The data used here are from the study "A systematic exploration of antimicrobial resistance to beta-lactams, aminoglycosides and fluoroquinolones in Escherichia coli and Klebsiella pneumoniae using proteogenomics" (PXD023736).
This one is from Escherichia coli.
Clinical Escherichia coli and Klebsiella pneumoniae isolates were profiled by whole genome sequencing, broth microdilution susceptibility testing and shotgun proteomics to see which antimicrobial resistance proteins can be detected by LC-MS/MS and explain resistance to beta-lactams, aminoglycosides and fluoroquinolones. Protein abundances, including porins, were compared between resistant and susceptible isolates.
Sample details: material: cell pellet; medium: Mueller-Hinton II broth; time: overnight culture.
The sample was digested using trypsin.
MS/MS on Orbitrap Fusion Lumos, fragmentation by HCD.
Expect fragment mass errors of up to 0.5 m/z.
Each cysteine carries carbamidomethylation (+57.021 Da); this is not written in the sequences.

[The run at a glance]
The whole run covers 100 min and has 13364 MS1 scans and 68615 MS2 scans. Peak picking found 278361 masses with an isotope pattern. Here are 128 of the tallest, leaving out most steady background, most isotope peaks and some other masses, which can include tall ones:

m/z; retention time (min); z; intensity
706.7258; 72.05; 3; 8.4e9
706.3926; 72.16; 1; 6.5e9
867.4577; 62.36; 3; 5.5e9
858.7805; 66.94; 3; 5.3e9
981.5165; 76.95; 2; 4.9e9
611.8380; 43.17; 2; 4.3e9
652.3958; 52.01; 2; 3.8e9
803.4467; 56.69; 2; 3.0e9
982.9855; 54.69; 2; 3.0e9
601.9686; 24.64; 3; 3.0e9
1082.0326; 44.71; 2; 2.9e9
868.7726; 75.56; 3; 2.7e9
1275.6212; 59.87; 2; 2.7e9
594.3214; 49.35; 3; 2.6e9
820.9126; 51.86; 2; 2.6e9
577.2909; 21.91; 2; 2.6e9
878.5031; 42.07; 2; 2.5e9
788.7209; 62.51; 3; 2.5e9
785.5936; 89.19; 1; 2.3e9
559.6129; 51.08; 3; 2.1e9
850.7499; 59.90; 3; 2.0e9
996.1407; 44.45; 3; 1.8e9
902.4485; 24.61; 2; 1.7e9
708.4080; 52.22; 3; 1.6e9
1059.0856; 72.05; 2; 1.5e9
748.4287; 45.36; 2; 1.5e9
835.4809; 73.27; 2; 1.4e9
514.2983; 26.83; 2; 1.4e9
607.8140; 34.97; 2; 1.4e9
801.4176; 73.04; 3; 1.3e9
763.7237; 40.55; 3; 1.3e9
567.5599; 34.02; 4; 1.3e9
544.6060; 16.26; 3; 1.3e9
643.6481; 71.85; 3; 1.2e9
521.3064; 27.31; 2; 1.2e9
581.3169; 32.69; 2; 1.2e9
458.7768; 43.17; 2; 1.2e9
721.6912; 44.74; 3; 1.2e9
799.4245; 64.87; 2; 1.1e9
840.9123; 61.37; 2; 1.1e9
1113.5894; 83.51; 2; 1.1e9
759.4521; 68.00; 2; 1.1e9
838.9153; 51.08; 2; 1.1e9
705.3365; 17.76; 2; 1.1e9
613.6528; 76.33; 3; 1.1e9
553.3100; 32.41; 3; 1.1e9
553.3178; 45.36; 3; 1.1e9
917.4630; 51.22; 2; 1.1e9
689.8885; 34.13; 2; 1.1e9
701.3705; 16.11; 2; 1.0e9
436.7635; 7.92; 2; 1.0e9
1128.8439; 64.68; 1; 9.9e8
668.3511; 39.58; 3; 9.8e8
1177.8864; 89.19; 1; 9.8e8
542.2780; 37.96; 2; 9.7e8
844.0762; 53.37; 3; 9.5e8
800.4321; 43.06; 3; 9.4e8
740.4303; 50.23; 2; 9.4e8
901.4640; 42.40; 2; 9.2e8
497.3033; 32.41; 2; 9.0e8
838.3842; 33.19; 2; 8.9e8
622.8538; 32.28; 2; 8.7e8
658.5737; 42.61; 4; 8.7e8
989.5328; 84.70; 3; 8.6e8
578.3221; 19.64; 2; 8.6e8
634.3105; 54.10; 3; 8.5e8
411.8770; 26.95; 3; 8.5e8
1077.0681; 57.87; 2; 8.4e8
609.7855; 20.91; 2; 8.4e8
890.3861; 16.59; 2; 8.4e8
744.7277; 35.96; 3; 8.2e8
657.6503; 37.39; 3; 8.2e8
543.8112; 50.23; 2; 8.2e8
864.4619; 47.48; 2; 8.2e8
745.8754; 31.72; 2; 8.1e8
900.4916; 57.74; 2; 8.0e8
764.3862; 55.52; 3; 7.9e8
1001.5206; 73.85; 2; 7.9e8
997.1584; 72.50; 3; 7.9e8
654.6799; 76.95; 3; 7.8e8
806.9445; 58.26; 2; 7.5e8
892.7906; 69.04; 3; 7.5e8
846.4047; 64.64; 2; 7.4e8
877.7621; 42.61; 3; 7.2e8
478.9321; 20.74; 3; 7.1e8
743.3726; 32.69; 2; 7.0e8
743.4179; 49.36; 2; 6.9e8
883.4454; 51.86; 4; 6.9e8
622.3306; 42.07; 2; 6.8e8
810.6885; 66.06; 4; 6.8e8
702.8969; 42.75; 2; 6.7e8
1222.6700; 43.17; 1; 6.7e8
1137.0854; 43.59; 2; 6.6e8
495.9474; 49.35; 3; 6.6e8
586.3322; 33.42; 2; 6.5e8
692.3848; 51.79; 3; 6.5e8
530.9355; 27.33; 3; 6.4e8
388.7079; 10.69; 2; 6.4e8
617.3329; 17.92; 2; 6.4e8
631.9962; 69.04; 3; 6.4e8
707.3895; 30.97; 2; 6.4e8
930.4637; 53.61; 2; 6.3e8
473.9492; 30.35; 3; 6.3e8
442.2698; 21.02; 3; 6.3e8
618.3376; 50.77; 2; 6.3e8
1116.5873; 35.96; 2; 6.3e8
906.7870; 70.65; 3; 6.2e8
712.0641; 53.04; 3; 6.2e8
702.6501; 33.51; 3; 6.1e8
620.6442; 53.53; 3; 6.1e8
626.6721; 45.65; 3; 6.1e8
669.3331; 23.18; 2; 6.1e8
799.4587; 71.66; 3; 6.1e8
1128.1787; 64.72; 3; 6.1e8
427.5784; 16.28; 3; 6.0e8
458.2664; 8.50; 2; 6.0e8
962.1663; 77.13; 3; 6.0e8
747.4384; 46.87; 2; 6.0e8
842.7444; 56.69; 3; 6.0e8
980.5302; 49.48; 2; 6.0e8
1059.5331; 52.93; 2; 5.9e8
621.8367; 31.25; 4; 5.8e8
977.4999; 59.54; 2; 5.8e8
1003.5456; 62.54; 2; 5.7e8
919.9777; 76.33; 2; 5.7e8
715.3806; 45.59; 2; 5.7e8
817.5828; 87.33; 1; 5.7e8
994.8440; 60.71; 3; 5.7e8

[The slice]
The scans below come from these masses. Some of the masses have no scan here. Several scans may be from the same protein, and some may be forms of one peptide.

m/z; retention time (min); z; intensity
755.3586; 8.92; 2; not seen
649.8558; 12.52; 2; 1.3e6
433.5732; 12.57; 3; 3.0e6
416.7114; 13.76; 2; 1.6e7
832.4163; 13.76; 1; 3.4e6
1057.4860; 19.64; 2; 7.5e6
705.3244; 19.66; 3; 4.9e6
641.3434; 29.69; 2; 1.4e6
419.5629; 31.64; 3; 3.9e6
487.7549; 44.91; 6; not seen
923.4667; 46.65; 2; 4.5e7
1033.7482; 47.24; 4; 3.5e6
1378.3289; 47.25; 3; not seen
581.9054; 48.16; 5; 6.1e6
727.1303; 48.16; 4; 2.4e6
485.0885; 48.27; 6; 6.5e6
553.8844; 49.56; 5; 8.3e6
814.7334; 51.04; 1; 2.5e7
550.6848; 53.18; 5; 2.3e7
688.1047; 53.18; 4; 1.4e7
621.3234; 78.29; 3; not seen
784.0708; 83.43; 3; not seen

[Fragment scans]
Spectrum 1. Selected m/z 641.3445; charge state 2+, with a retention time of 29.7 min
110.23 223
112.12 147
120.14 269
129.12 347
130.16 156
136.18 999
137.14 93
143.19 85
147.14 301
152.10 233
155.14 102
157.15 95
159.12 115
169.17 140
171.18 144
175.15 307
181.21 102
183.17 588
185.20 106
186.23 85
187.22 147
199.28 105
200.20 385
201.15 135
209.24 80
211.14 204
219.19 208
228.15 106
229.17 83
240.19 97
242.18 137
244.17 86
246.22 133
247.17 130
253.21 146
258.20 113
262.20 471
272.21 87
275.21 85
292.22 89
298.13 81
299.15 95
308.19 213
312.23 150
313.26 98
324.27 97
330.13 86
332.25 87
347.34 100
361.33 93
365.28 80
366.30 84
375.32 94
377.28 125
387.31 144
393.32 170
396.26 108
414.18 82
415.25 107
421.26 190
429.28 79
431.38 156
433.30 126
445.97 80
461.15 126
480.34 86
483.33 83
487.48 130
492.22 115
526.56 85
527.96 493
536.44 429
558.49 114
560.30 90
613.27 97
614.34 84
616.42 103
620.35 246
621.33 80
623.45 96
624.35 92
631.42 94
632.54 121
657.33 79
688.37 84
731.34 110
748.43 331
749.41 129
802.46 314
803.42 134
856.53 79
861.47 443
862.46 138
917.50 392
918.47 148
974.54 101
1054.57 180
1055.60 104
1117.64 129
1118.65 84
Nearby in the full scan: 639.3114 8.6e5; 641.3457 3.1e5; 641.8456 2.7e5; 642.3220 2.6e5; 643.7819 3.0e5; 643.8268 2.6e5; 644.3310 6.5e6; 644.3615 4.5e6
Peak assignments: 175.15: y1; 262.20: y2; 377.28: y3; 492.22: y4; 620.35: y5; 748.43: y6; 861.47: y7; 431.38: y7 2+; 974.54: y8; 536.44: y9 2+; 112.12: b1; 211.14: b2; 308.19: b3; 421.26: b4; 157.15: y1-H2O; 244.17: y2-H2O; 731.34: y6-NH3; 1054.57: y9-NH3; 183.17: a2; 393.32: a4; 632.54: parent-H2O 2+; 621.33: y5 M+1; 749.41: y6 M+1; 862.46: y7 M+1; 1055.60: y9-NH3 M+1
Top hit: [Gln->pyro-Glu]-QVPILQKDDSR (confidence 99%)

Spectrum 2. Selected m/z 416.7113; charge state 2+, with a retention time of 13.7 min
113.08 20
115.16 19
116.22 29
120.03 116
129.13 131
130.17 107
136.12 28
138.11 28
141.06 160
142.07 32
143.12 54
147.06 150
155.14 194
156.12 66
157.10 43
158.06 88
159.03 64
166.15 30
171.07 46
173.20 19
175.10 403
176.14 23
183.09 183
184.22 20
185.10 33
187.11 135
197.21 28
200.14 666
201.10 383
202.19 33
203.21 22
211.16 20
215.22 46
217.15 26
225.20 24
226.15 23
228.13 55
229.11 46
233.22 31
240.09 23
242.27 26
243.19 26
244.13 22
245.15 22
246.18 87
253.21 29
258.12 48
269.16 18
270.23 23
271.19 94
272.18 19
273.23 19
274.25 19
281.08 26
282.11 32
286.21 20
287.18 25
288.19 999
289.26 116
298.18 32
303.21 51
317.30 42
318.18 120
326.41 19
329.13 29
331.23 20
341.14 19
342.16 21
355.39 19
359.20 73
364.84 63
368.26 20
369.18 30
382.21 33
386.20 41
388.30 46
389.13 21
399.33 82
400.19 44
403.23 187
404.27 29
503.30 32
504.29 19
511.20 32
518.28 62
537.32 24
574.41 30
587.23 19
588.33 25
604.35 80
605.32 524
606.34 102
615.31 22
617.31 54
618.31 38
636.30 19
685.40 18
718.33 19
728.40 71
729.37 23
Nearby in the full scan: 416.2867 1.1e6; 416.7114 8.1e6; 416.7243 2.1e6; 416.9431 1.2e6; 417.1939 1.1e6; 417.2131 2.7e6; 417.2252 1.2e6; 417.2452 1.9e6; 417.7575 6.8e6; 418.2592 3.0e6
Peak assignments: 175.10: y1; 288.19: y2; 403.23: y3; 518.28: y4; 605.32: y5; 228.13: b2; 158.06: y1-NH3; 271.19: y2-NH3; 298.18: b3-NH3; 200.14: a2; 287.18: a3; 404.27: y3 M+1; 606.34: y5 M+1
Top hit: NISDDLR (confidence 95%)

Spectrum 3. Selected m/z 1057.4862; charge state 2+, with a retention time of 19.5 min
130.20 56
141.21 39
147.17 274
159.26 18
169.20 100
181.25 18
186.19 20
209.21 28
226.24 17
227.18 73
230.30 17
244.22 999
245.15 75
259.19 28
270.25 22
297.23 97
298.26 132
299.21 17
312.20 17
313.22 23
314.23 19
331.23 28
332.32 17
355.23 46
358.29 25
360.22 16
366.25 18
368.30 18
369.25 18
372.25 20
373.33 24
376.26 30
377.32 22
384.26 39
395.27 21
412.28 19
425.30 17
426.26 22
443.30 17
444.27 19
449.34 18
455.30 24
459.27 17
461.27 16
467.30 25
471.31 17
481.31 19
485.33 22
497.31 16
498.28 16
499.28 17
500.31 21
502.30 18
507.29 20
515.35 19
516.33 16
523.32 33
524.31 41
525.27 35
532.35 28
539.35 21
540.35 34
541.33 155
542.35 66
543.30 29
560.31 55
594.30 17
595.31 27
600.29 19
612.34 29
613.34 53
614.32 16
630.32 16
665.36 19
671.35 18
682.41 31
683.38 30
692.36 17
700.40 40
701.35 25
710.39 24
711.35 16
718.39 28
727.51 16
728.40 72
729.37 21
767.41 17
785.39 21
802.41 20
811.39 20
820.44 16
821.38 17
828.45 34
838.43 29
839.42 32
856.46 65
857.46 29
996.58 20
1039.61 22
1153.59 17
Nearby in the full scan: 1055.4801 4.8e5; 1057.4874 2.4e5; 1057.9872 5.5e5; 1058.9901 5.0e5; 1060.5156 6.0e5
Peak assignments: 147.17: y1; 244.22: y2; 373.33: y3; 541.33: y5; 612.34: y6; 560.31: b6; 718.39: b8; 130.20: y1-NH3; 227.18: y2-NH3; 355.23: y3-H2O; 426.26: y4-H2O; 523.32: y5-H2O; 524.31: y5-NH3; 595.31: y6-NH3; 700.40: b8-H2O; 532.35: a6
Top hit: TTSGNVSAPAQSTQDGAPAEPQ (confidence 90%)

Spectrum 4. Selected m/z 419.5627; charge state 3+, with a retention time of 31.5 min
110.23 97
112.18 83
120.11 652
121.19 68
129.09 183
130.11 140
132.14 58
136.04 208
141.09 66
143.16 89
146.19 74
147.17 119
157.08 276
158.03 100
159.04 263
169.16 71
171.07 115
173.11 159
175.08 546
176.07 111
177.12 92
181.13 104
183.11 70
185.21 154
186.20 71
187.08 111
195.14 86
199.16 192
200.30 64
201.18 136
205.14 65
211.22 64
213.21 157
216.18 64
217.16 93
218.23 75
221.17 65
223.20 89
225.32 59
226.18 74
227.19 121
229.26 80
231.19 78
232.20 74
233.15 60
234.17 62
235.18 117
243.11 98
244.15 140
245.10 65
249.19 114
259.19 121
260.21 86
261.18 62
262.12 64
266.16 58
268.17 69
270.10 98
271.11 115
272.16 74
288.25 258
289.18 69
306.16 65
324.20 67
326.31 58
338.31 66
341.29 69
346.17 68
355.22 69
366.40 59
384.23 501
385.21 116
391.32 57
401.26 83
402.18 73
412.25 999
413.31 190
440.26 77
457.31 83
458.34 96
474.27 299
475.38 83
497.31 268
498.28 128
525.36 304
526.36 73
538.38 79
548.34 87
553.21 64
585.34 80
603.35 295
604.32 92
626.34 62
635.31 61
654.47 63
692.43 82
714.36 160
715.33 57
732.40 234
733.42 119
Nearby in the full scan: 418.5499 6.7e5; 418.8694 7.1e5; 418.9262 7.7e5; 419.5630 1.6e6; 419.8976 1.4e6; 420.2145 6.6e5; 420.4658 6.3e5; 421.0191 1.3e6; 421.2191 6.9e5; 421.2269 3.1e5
Peak assignments: 175.08: y1; 288.25: y2; 474.27: y3; 603.35: y4; 732.40: y5; 244.15: b2; 341.29: b3; 171.07: b3 2+; 412.25: b4; 525.36: b5; 654.47: b6; 457.31: y3-NH3; 585.34: y4-H2O; 226.18: b2-H2O; 324.20: b3-NH3; 129.09: a1; 216.18: a2; 159.04: imm. W; 413.31: b4 M+1; 475.38: y3 M+1; 526.36: b5 M+1; 604.32: y4 M+1; 733.42: y5 M+1
Top hit: RSPAIEEWLR (confidence 99%)

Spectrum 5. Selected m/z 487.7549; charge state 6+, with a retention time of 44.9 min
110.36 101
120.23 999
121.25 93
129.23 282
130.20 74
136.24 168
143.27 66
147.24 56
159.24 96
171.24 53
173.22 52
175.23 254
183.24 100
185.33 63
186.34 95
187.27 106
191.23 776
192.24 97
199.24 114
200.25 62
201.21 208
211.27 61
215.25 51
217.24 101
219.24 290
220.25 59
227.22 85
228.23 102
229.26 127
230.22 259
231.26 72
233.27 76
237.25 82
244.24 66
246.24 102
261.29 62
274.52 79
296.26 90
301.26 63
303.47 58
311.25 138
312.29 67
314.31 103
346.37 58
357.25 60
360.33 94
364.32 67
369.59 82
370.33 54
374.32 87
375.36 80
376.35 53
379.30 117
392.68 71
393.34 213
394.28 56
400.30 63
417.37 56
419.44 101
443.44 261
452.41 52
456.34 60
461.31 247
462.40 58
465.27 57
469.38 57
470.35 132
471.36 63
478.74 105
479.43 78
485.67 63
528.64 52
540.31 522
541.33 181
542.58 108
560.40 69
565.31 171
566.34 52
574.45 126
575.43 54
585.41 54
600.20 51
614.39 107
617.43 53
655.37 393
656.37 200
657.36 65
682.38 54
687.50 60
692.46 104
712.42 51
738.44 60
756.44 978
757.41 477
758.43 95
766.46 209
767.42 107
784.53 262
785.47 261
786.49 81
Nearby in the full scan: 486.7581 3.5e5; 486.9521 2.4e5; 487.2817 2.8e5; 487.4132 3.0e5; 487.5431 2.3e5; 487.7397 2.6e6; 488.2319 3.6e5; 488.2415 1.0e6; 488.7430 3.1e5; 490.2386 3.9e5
Peak assignments: 175.23: y1; 360.33: y3; 461.31: y4; 574.45: y5; 687.50: y6; 784.53: y7; 311.25: b2; 462.40: y4 M+1; 575.43: y5 M+1
Top hit: YM[Oxidation]PESMDIVHYVDKLDGKPLLTGKR (confidence 80%) or YMPESM[Oxidation]DIVHYVDKLDGKPLLTGKR (confidence 15%)
The site of the modification is ambiguous.

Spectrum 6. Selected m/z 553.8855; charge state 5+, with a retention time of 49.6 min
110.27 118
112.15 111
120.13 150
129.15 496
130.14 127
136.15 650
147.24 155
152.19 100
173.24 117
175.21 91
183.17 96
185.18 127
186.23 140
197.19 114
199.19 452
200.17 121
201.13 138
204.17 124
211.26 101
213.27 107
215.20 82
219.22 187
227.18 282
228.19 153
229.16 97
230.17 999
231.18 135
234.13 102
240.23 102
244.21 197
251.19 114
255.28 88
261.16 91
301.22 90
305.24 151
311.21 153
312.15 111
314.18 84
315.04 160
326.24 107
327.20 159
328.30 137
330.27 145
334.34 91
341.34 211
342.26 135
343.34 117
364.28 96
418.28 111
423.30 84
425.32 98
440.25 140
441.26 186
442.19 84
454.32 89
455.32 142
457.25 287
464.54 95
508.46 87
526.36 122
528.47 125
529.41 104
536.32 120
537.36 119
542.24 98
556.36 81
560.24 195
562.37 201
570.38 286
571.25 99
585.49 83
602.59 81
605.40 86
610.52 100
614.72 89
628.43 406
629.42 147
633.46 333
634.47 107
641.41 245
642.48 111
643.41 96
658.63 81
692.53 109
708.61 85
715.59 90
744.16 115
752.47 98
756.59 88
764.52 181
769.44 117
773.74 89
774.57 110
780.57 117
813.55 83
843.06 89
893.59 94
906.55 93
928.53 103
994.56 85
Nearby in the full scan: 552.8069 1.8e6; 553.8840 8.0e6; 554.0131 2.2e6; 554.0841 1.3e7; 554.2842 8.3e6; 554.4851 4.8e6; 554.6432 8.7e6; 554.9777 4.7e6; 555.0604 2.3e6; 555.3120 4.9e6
Peak assignments: 147.24: y1; 204.17: y2; 305.24: y3; 418.28: y4; 628.43: y6; 756.59: y7; 813.55: y8; 928.53: y9; 311.21: b2; 129.15: y1-H2O; 610.52: b10 2+ or y6-H2O; 110.27: imm. H; 136.15: imm. Y; 629.42: y6 M+1
Top hit: YM[Oxidation]PESMDIVHYVDKLDGKPLLTGK (confidence 85%) or YMPESM[Oxidation]DIVHYVDKLDGKPLLTGK (confidence 10%)
The site of the modification is ambiguous.

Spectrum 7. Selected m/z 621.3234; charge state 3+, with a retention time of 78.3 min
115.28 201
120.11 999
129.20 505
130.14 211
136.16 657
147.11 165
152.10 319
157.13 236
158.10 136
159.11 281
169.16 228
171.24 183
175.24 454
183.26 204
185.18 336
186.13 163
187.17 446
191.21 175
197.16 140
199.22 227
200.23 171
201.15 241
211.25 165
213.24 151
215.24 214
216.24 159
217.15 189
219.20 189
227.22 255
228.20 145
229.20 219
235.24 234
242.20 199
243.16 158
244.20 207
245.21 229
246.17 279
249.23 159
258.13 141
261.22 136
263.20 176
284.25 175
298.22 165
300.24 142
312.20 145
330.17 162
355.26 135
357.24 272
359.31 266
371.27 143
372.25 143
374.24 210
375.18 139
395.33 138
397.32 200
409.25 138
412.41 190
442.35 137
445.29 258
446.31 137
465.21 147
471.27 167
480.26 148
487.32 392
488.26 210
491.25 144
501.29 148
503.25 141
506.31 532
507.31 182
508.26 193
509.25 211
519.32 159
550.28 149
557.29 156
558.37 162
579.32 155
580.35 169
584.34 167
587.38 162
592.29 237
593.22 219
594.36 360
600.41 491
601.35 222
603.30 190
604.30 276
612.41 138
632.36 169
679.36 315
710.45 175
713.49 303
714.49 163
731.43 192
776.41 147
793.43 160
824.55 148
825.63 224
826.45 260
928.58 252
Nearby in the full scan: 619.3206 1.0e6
Peak assignments: 175.24: y1; 246.17: y2; 359.31: y3; 487.32: y4; 600.41: y5; 713.49: y6; 928.58: y8; 357.24: b3; 157.13: y1-H2O; 824.55: y7-NH3; 201.15: a2; 229.20: b2 or y2-NH3; 601.35: y5 M+1; 714.49: y6 M+1
Top hit: LDQMMESVSQLLQLAR (confidence 99%)

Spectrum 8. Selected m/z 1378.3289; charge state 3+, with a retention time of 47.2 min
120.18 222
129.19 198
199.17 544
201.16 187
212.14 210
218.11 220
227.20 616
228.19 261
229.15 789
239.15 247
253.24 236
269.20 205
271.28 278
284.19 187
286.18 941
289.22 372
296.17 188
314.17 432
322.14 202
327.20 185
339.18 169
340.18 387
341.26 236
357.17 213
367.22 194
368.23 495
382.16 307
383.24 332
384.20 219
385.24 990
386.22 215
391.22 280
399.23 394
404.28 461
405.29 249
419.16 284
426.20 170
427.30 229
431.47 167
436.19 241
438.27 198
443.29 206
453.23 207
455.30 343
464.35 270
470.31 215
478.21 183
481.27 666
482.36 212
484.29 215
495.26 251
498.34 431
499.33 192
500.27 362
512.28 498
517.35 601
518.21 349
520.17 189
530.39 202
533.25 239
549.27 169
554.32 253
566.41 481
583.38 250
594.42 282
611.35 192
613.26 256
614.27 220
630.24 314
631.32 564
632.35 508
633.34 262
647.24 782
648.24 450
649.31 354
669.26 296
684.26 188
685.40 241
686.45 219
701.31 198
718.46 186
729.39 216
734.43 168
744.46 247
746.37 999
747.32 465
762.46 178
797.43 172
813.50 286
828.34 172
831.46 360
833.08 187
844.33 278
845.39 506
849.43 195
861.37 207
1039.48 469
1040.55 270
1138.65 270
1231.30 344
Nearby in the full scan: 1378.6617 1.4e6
Peak assignments: 284.19: y2; 385.24: y3; 500.27: y4; 614.27: y5; 685.40: y6; 845.39: y7; 1039.48: y9; 1138.65: y10; 833.08: y15 2+; 1231.30: y22 2+; 227.20: b2; 455.30: b4; 512.28: b5; 611.35: b6; 367.22: y3-H2O; 828.34: y7-NH3; 438.27: b4-NH3; 495.26: b5-NH3; 199.17: a2; 427.30: a4; 484.29: a5; 583.38: a6; 120.18: imm. F; 386.22: y3 M+1; 1040.55: y9 M+1
Top hit: IINNGVPESSFTLSIVPNDQVDQPDSQVVGHCANDTHK at M+1 (confidence 80%) or IINNGVPESSFTLSIVPN[Deamidated]DQVDQPDSQVVGHCANDTHK (confidence 5%)
A deamidated peptide is hard to tell from a heavier isotope of the unmodified one.

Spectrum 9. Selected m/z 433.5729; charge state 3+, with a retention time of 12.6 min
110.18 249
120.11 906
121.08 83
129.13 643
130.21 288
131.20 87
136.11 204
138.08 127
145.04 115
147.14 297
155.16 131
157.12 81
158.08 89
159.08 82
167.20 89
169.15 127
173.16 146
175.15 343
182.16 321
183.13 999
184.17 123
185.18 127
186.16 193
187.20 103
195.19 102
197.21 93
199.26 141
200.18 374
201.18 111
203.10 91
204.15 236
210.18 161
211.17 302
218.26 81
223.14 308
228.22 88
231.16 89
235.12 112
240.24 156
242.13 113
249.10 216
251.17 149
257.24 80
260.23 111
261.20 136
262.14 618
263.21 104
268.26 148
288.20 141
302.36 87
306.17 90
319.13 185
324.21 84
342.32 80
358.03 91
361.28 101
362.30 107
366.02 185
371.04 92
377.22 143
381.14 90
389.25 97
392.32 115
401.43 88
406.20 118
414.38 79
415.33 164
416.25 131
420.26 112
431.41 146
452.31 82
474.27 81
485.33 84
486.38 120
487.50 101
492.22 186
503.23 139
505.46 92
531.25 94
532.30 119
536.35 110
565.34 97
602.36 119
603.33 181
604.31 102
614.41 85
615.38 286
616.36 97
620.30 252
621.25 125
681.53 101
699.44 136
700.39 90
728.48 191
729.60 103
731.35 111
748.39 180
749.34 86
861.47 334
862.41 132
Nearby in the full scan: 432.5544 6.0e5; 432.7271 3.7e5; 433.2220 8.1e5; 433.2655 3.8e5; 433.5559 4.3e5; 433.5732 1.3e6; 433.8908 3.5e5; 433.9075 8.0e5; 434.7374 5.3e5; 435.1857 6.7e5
Relative to scan 1, this peptide measures about 17.02 Da heavier. Recurring here: scan 1's y2, y3, y4, y5, y6, y7, y7 2+ and y9 2+. Moved by the same mass: that scan's b2 to 228.22.
Peak assignments: 175.15: y1; 262.14: y2; 377.22: y3; 492.22: y4; 620.30: y5; 748.39: y6; 861.47: y7; 431.41: y7 2+; 536.35: y9 2+; 228.22: b2; 157.12: y1-H2O; 158.08: y1-NH3; 210.18: b2-H2O; 211.17: b2-NH3; 420.26: b4-H2O; 200.18: a2; 621.25: y5 M+1; 749.34: y6 M+1; 862.41: y7 M+1
Top hit: QVPILQKDDSR (confidence 99%)

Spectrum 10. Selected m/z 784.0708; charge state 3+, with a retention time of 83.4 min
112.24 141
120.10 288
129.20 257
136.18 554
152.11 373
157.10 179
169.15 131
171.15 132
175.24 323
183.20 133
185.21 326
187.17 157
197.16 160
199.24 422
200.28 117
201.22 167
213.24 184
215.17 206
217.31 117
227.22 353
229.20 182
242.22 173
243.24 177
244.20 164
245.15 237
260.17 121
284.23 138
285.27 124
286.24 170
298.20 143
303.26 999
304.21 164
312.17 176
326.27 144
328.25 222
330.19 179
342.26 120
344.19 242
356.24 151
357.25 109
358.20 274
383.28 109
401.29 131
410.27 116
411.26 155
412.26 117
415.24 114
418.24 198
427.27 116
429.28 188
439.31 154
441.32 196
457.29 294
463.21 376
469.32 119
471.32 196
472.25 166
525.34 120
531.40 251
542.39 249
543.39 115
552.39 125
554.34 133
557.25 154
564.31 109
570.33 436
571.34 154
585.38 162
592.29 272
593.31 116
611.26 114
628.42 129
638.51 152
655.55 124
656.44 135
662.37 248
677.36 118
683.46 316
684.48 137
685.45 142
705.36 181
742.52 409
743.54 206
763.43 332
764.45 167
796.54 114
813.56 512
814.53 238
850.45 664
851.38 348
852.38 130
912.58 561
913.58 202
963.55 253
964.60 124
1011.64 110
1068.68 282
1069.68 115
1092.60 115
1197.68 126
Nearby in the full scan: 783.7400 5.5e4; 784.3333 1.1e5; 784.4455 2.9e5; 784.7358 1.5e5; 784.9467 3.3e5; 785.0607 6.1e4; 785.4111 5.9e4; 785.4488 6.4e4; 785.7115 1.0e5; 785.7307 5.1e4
Peak assignments: 175.24: y1; 303.26: y2; 152.11: y2 2+; 418.24: y3; 531.40: y4; 662.37: y5; 763.43: y6; 850.45: y7; 963.55: y8; 1092.60: y9; 227.22: b2; 356.24: b3; 471.32: b4; 570.33: b5; 683.46: b6; 796.54: b7; 286.24: y2-NH3; 552.39: b5-H2O; 199.24: a2; 328.25: a3; 542.39: a5; 136.18: imm. Y; 571.34: b5 M+1; 684.48: b6 M+1; 764.45: y6 M+1; 851.38: y7 M+1; 964.60: y8 M+1
Top hit: LLEDVILPSYDELSTMLDQR (confidence 99%)

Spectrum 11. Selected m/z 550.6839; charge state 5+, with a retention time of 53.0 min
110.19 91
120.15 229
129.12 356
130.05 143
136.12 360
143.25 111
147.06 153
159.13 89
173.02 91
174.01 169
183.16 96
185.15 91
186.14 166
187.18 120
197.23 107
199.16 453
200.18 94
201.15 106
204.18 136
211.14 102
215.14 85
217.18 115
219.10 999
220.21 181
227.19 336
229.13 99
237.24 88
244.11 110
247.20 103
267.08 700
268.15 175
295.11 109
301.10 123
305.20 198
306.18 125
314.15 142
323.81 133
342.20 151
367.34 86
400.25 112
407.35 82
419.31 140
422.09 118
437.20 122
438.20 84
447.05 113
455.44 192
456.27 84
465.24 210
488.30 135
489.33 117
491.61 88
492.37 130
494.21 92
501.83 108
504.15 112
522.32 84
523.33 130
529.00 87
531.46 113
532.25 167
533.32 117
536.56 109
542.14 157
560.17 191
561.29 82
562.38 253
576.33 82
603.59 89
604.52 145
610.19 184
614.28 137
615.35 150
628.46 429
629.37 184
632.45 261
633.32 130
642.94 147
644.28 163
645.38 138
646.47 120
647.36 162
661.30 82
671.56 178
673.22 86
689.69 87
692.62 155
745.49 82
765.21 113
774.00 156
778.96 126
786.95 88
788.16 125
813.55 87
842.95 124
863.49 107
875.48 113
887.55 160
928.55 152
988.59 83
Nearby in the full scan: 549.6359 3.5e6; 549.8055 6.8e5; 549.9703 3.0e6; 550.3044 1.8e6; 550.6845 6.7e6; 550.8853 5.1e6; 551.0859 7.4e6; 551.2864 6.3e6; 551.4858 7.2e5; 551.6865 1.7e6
Against scan 6, this peptide measures about 16.01 Da lighter. Recurring here: scan 6's y1, y2, y3, y6, y8 and y9. Moved by the same mass: that scan's b2 to 295.11.
Peak assignments: 147.06: y1; 204.18: y2; 305.20: y3; 531.46: y5; 628.46: y6; 813.55: y8; 928.55: y9; 642.94: y12 2+; 692.62: y13 2+; 774.00: y14 2+; 295.11: b2; 129.12: y1-H2O; 267.08: a2; 110.19: imm. H; 136.12: imm. Y; 629.37: y6 M+1
Top hit: YMPESMDIVHYVDKLDGKPLLTGK (confidence 99%)

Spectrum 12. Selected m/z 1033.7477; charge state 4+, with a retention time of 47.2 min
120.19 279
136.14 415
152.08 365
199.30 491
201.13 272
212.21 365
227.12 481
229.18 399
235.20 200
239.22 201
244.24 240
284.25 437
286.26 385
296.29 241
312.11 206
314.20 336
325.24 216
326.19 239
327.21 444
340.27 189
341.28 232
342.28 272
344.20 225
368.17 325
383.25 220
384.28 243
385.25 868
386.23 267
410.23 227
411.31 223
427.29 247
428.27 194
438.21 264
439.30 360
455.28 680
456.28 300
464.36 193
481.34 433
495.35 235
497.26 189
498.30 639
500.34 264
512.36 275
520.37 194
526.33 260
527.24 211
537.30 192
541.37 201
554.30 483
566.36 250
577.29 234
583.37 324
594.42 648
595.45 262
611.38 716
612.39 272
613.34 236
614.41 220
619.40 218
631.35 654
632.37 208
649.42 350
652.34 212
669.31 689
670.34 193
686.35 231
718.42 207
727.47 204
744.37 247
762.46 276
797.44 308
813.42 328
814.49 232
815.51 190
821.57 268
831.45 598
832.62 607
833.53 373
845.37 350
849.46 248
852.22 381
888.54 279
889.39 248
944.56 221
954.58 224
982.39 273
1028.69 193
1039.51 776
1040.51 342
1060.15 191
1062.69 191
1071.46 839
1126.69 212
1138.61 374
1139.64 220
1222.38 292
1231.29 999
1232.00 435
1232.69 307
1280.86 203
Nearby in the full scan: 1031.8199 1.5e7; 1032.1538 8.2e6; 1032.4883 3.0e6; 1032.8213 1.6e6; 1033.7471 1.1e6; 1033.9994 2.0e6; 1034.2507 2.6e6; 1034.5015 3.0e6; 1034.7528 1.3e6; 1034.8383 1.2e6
Peak assignments: 284.25: y2; 385.25: y3; 500.34: y4; 845.37: y7; 982.39: y8; 1039.51: y9; 520.37: y9 2+; 1138.61: y10; 619.40: y11 2+; 954.58: y17 2+; 1231.29: y22 2+; 1280.86: y23 2+; 227.12: b2; 341.28: b3; 455.28: b4; 512.36: b5; 611.38: b6; 199.30: a2; 427.29: a4; 120.19: imm. F; 386.23: y3 M+1; 612.39: b6 M+1; 1040.51: y9 M+1; 1139.64: y10 M+1
Top hit: IINNGVPESSFTLSIVPNDQVDQPDSQVVGHCANDTHK (confidence 99%)

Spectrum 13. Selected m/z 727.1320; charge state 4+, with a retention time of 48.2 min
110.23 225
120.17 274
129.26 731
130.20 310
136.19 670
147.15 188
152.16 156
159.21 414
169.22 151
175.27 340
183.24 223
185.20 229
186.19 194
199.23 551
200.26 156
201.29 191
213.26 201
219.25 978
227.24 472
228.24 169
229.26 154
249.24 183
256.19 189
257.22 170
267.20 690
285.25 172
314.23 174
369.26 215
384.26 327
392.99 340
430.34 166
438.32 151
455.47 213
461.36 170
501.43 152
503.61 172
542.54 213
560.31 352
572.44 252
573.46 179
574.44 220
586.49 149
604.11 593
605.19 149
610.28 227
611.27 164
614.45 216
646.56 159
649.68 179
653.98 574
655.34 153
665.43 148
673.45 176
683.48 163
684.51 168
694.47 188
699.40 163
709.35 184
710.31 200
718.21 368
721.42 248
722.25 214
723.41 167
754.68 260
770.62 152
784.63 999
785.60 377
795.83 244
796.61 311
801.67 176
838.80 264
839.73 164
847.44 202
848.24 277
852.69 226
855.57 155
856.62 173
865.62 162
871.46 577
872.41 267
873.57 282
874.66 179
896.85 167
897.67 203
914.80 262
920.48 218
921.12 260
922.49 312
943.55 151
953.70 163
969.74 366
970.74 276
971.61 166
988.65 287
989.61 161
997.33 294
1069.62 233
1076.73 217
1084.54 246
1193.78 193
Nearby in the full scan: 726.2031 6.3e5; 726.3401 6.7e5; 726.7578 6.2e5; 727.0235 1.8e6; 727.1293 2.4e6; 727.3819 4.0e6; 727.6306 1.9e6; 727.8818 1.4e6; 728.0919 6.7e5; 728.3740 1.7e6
Compared with scan 11, the neutral mass is about 156.12 Da heavier. Shifted by that mass, divided by the ion's charge: scan 11's y3 to 461.36 (y4 here), y6 to 784.63 (y7 here), y8 to 969.74 (y9 here), y13 2+ to 770.62 (y14 2+ here).
Peak assignments: 175.27: y1; 461.36: y4; 574.44: y5; 784.63: y7; 392.99: y7 2+; 969.74: y9; 770.62: y14 2+; 871.46: y23 3+; 285.25: y2-H2O; 267.20: a2; 721.42: b6-H2O or y13 2+; 1084.54: y19 2+ or y10; 110.23: imm. H; 136.19: imm. Y; 785.60: y7 M+1; 970.74: y9 M+1
Top hit: YMPESMDIVHYVDKLDGKPLLTGKR (confidence 99%)

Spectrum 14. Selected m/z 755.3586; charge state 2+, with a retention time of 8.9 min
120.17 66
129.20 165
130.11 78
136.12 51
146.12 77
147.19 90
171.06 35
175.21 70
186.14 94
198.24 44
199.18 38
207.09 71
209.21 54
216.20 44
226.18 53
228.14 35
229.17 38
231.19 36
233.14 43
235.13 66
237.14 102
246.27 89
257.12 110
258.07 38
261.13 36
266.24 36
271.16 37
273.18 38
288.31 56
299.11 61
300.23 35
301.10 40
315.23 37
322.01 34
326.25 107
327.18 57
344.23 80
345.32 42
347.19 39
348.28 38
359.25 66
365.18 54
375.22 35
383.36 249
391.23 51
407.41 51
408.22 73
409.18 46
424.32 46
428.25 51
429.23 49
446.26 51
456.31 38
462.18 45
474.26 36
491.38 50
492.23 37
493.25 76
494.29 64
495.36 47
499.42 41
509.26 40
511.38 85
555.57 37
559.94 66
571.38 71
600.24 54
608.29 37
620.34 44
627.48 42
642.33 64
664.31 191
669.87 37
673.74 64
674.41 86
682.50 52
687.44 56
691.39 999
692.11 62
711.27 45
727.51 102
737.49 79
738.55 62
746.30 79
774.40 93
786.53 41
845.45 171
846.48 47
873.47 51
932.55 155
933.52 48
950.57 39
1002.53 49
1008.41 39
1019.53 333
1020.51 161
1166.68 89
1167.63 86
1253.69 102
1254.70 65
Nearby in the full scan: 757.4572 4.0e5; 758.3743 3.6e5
Peak assignments: 147.19: y1; 246.27: y2; 383.36: y3; 511.38: y4; 674.41: y5; 845.45: y7; 932.55: y8; 1019.53: y9; 1166.68: y10; 1253.69: y11; 691.39: y12 2+; 257.12: b3; 344.23: b4; 491.38: b5; 1002.53: y9-NH3; 326.25: b4-H2O; 474.26: b5-NH3; 129.20: b2 or y1-H2O; 120.17: imm. F; 136.12: imm. Y; 846.48: y7 M+1; 933.52: y8 M+1; 1020.51: y9 M+1; 1254.70: y11 M+1
Top hit: AGQSFSSGNYQHVK (confidence 99%)

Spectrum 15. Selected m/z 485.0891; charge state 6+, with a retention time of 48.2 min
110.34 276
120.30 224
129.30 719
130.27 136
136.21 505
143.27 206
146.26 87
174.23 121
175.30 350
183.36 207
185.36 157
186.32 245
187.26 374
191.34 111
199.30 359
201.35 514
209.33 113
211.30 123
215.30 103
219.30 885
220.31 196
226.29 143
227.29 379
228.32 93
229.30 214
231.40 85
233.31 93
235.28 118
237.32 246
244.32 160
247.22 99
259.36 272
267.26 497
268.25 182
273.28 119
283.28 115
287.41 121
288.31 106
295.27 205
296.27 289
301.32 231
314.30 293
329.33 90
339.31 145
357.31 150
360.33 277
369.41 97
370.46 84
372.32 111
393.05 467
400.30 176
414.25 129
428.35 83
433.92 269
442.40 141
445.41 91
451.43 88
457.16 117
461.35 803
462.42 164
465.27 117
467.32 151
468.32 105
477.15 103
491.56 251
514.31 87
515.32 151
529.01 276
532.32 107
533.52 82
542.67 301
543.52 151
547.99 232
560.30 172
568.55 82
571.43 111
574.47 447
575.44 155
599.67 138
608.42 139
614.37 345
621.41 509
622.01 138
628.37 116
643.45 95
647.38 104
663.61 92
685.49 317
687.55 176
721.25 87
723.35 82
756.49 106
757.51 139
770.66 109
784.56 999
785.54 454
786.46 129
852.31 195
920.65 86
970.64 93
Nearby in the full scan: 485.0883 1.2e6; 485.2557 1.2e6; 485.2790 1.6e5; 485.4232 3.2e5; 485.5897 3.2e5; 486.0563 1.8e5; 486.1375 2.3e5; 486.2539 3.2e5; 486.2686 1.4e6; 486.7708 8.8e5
Same neutral mass as scan 13, in a different charge state and at about the same time. Recurring here: scan 13's y1, y4, y5, y7, y7 2+ and y14 2+.
Peak assignments: 175.30: y1; 360.33: y3; 461.35: y4; 574.47: y5; 687.55: y6; 784.56: y7; 393.05: y7 2+; 663.61: y12 2+; 770.66: y14 2+; 852.31: y15 2+; 920.65: y16 2+; 614.37: y16 3+; 295.27: b2; 267.26: a2; 721.25: y13 2+ or b6-H2O; 136.21: imm. Y; 462.42: y4 M+1; 575.44: y5 M+1; 785.54: y7 M+1
Top hit: YMPESMDIVHYVDKLDGKPLLTGKR (confidence 99%)

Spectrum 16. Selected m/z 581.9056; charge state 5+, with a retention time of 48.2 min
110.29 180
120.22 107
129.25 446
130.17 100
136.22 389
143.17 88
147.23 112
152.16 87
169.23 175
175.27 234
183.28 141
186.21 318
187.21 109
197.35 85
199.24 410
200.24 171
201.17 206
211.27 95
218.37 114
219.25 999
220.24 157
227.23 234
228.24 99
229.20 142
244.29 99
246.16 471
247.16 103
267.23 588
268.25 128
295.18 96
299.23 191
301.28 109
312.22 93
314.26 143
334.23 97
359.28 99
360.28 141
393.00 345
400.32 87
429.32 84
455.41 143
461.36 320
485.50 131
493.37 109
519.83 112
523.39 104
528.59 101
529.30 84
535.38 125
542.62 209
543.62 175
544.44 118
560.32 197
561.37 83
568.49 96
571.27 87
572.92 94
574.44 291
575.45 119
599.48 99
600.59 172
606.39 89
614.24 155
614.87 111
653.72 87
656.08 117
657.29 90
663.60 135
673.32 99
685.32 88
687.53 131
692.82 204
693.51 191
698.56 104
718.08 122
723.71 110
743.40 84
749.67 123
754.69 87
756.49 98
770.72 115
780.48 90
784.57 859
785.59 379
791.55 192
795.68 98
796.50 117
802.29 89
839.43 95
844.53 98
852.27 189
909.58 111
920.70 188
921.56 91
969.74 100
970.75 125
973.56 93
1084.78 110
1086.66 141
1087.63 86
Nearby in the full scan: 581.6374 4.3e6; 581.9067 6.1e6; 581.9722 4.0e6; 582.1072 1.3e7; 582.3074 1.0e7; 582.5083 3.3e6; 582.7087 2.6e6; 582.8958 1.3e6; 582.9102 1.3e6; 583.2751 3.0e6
Same neutral mass as scan 15, in a different charge state and at about the same time. Recurring here: scan 15's y5, y6, y7, y7 2+, y12 2+, y14 2+, y15 2+ and y16 2+.
Peak assignments: 175.27: y1; 360.28: y3; 461.36: y4; 574.44: y5; 687.53: y6; 784.57: y7; 393.00: y7 2+; 969.74: y9; 1084.78: y10; 663.60: y12 2+; 770.72: y14 2+; 852.27: y15 2+; 920.70: y16 2+; 295.18: b2; 267.23: a2; 110.29: imm. H; 136.22: imm. Y; 575.45: y5 M+1; 785.59: y7 M+1
Top hit: YMPESMDIVHYVDKLDGKPLLTGKR (confidence 99%)

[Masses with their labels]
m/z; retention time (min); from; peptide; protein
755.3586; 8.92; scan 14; AGQSFSSGNYQHVK; basS
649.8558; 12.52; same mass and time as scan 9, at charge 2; QVPILQKDDSR; grxB
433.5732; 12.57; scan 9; QVPILQKDDSR; grxB
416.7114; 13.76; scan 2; NISDDLR; grxB
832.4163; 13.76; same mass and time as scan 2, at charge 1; NISDDLR; grxB
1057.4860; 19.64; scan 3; TTSGNVSAPAQSTQDGAPAEPQ; DUF1161 domain-containing protein (A0A0H3JK10)
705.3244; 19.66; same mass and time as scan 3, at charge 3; TTSGNVSAPAQSTQDGAPAEPQ; DUF1161 domain-containing protein (A0A0H3JK10)
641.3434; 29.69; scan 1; [Gln->pyro-Glu]-QVPILQKDDSR; grxB
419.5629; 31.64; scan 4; RSPAIEEWLR; grxB
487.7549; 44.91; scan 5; YM[Oxidation]PESMDIVHYVDKLDGKPLLTGKR (site uncertain); grxB
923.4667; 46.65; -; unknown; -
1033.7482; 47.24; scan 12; IINNGVPESSFTLSIVPNDQVDQPDSQVVGHCANDTHK; DUF1161 domain-containing protein (A0A0H3JK10)
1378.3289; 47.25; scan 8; IINNGVPESSFTLSIVPNDQVDQPDSQVVGHCANDTHK at M+1 (uncertain); DUF1161 domain-containing protein (A0A0H3JK10)
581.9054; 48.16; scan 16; YMPESMDIVHYVDKLDGKPLLTGKR; grxB
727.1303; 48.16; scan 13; YMPESMDIVHYVDKLDGKPLLTGKR; grxB
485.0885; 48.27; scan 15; YMPESMDIVHYVDKLDGKPLLTGKR; grxB
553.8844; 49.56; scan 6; YM[Oxidation]PESMDIVHYVDKLDGKPLLTGK (site uncertain); grxB
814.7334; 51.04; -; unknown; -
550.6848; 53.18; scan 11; YMPESMDIVHYVDKLDGKPLLTGK; grxB
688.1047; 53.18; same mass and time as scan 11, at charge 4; YMPESMDIVHYVDKLDGKPLLTGK; grxB
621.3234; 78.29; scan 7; LDQMMESVSQLLQLAR; basS
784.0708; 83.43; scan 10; LLEDVILPSYDELSTMLDQR; basS

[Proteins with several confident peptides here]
- Scans 1, 2, 4, 5, 6, 9, 11, 13, 15 and 16: 5 peptides of Glutaredoxin 2 (grxB, P0AC61). These scans cover residues 47-91 and 146-152 of its 215 residues.
- Scans 3, 8 and 12: 2 peptides of DUF1161 domain-containing protein (Z2573, A0A0H3JK10). These scans cover residues 38-75 and 81-102 of its 102 residues.
- Scans 7, 10 and 14: 3 peptides of Sensor protein BasS (basS, P30844). These scans cover residues 183-232 of its 363 residues.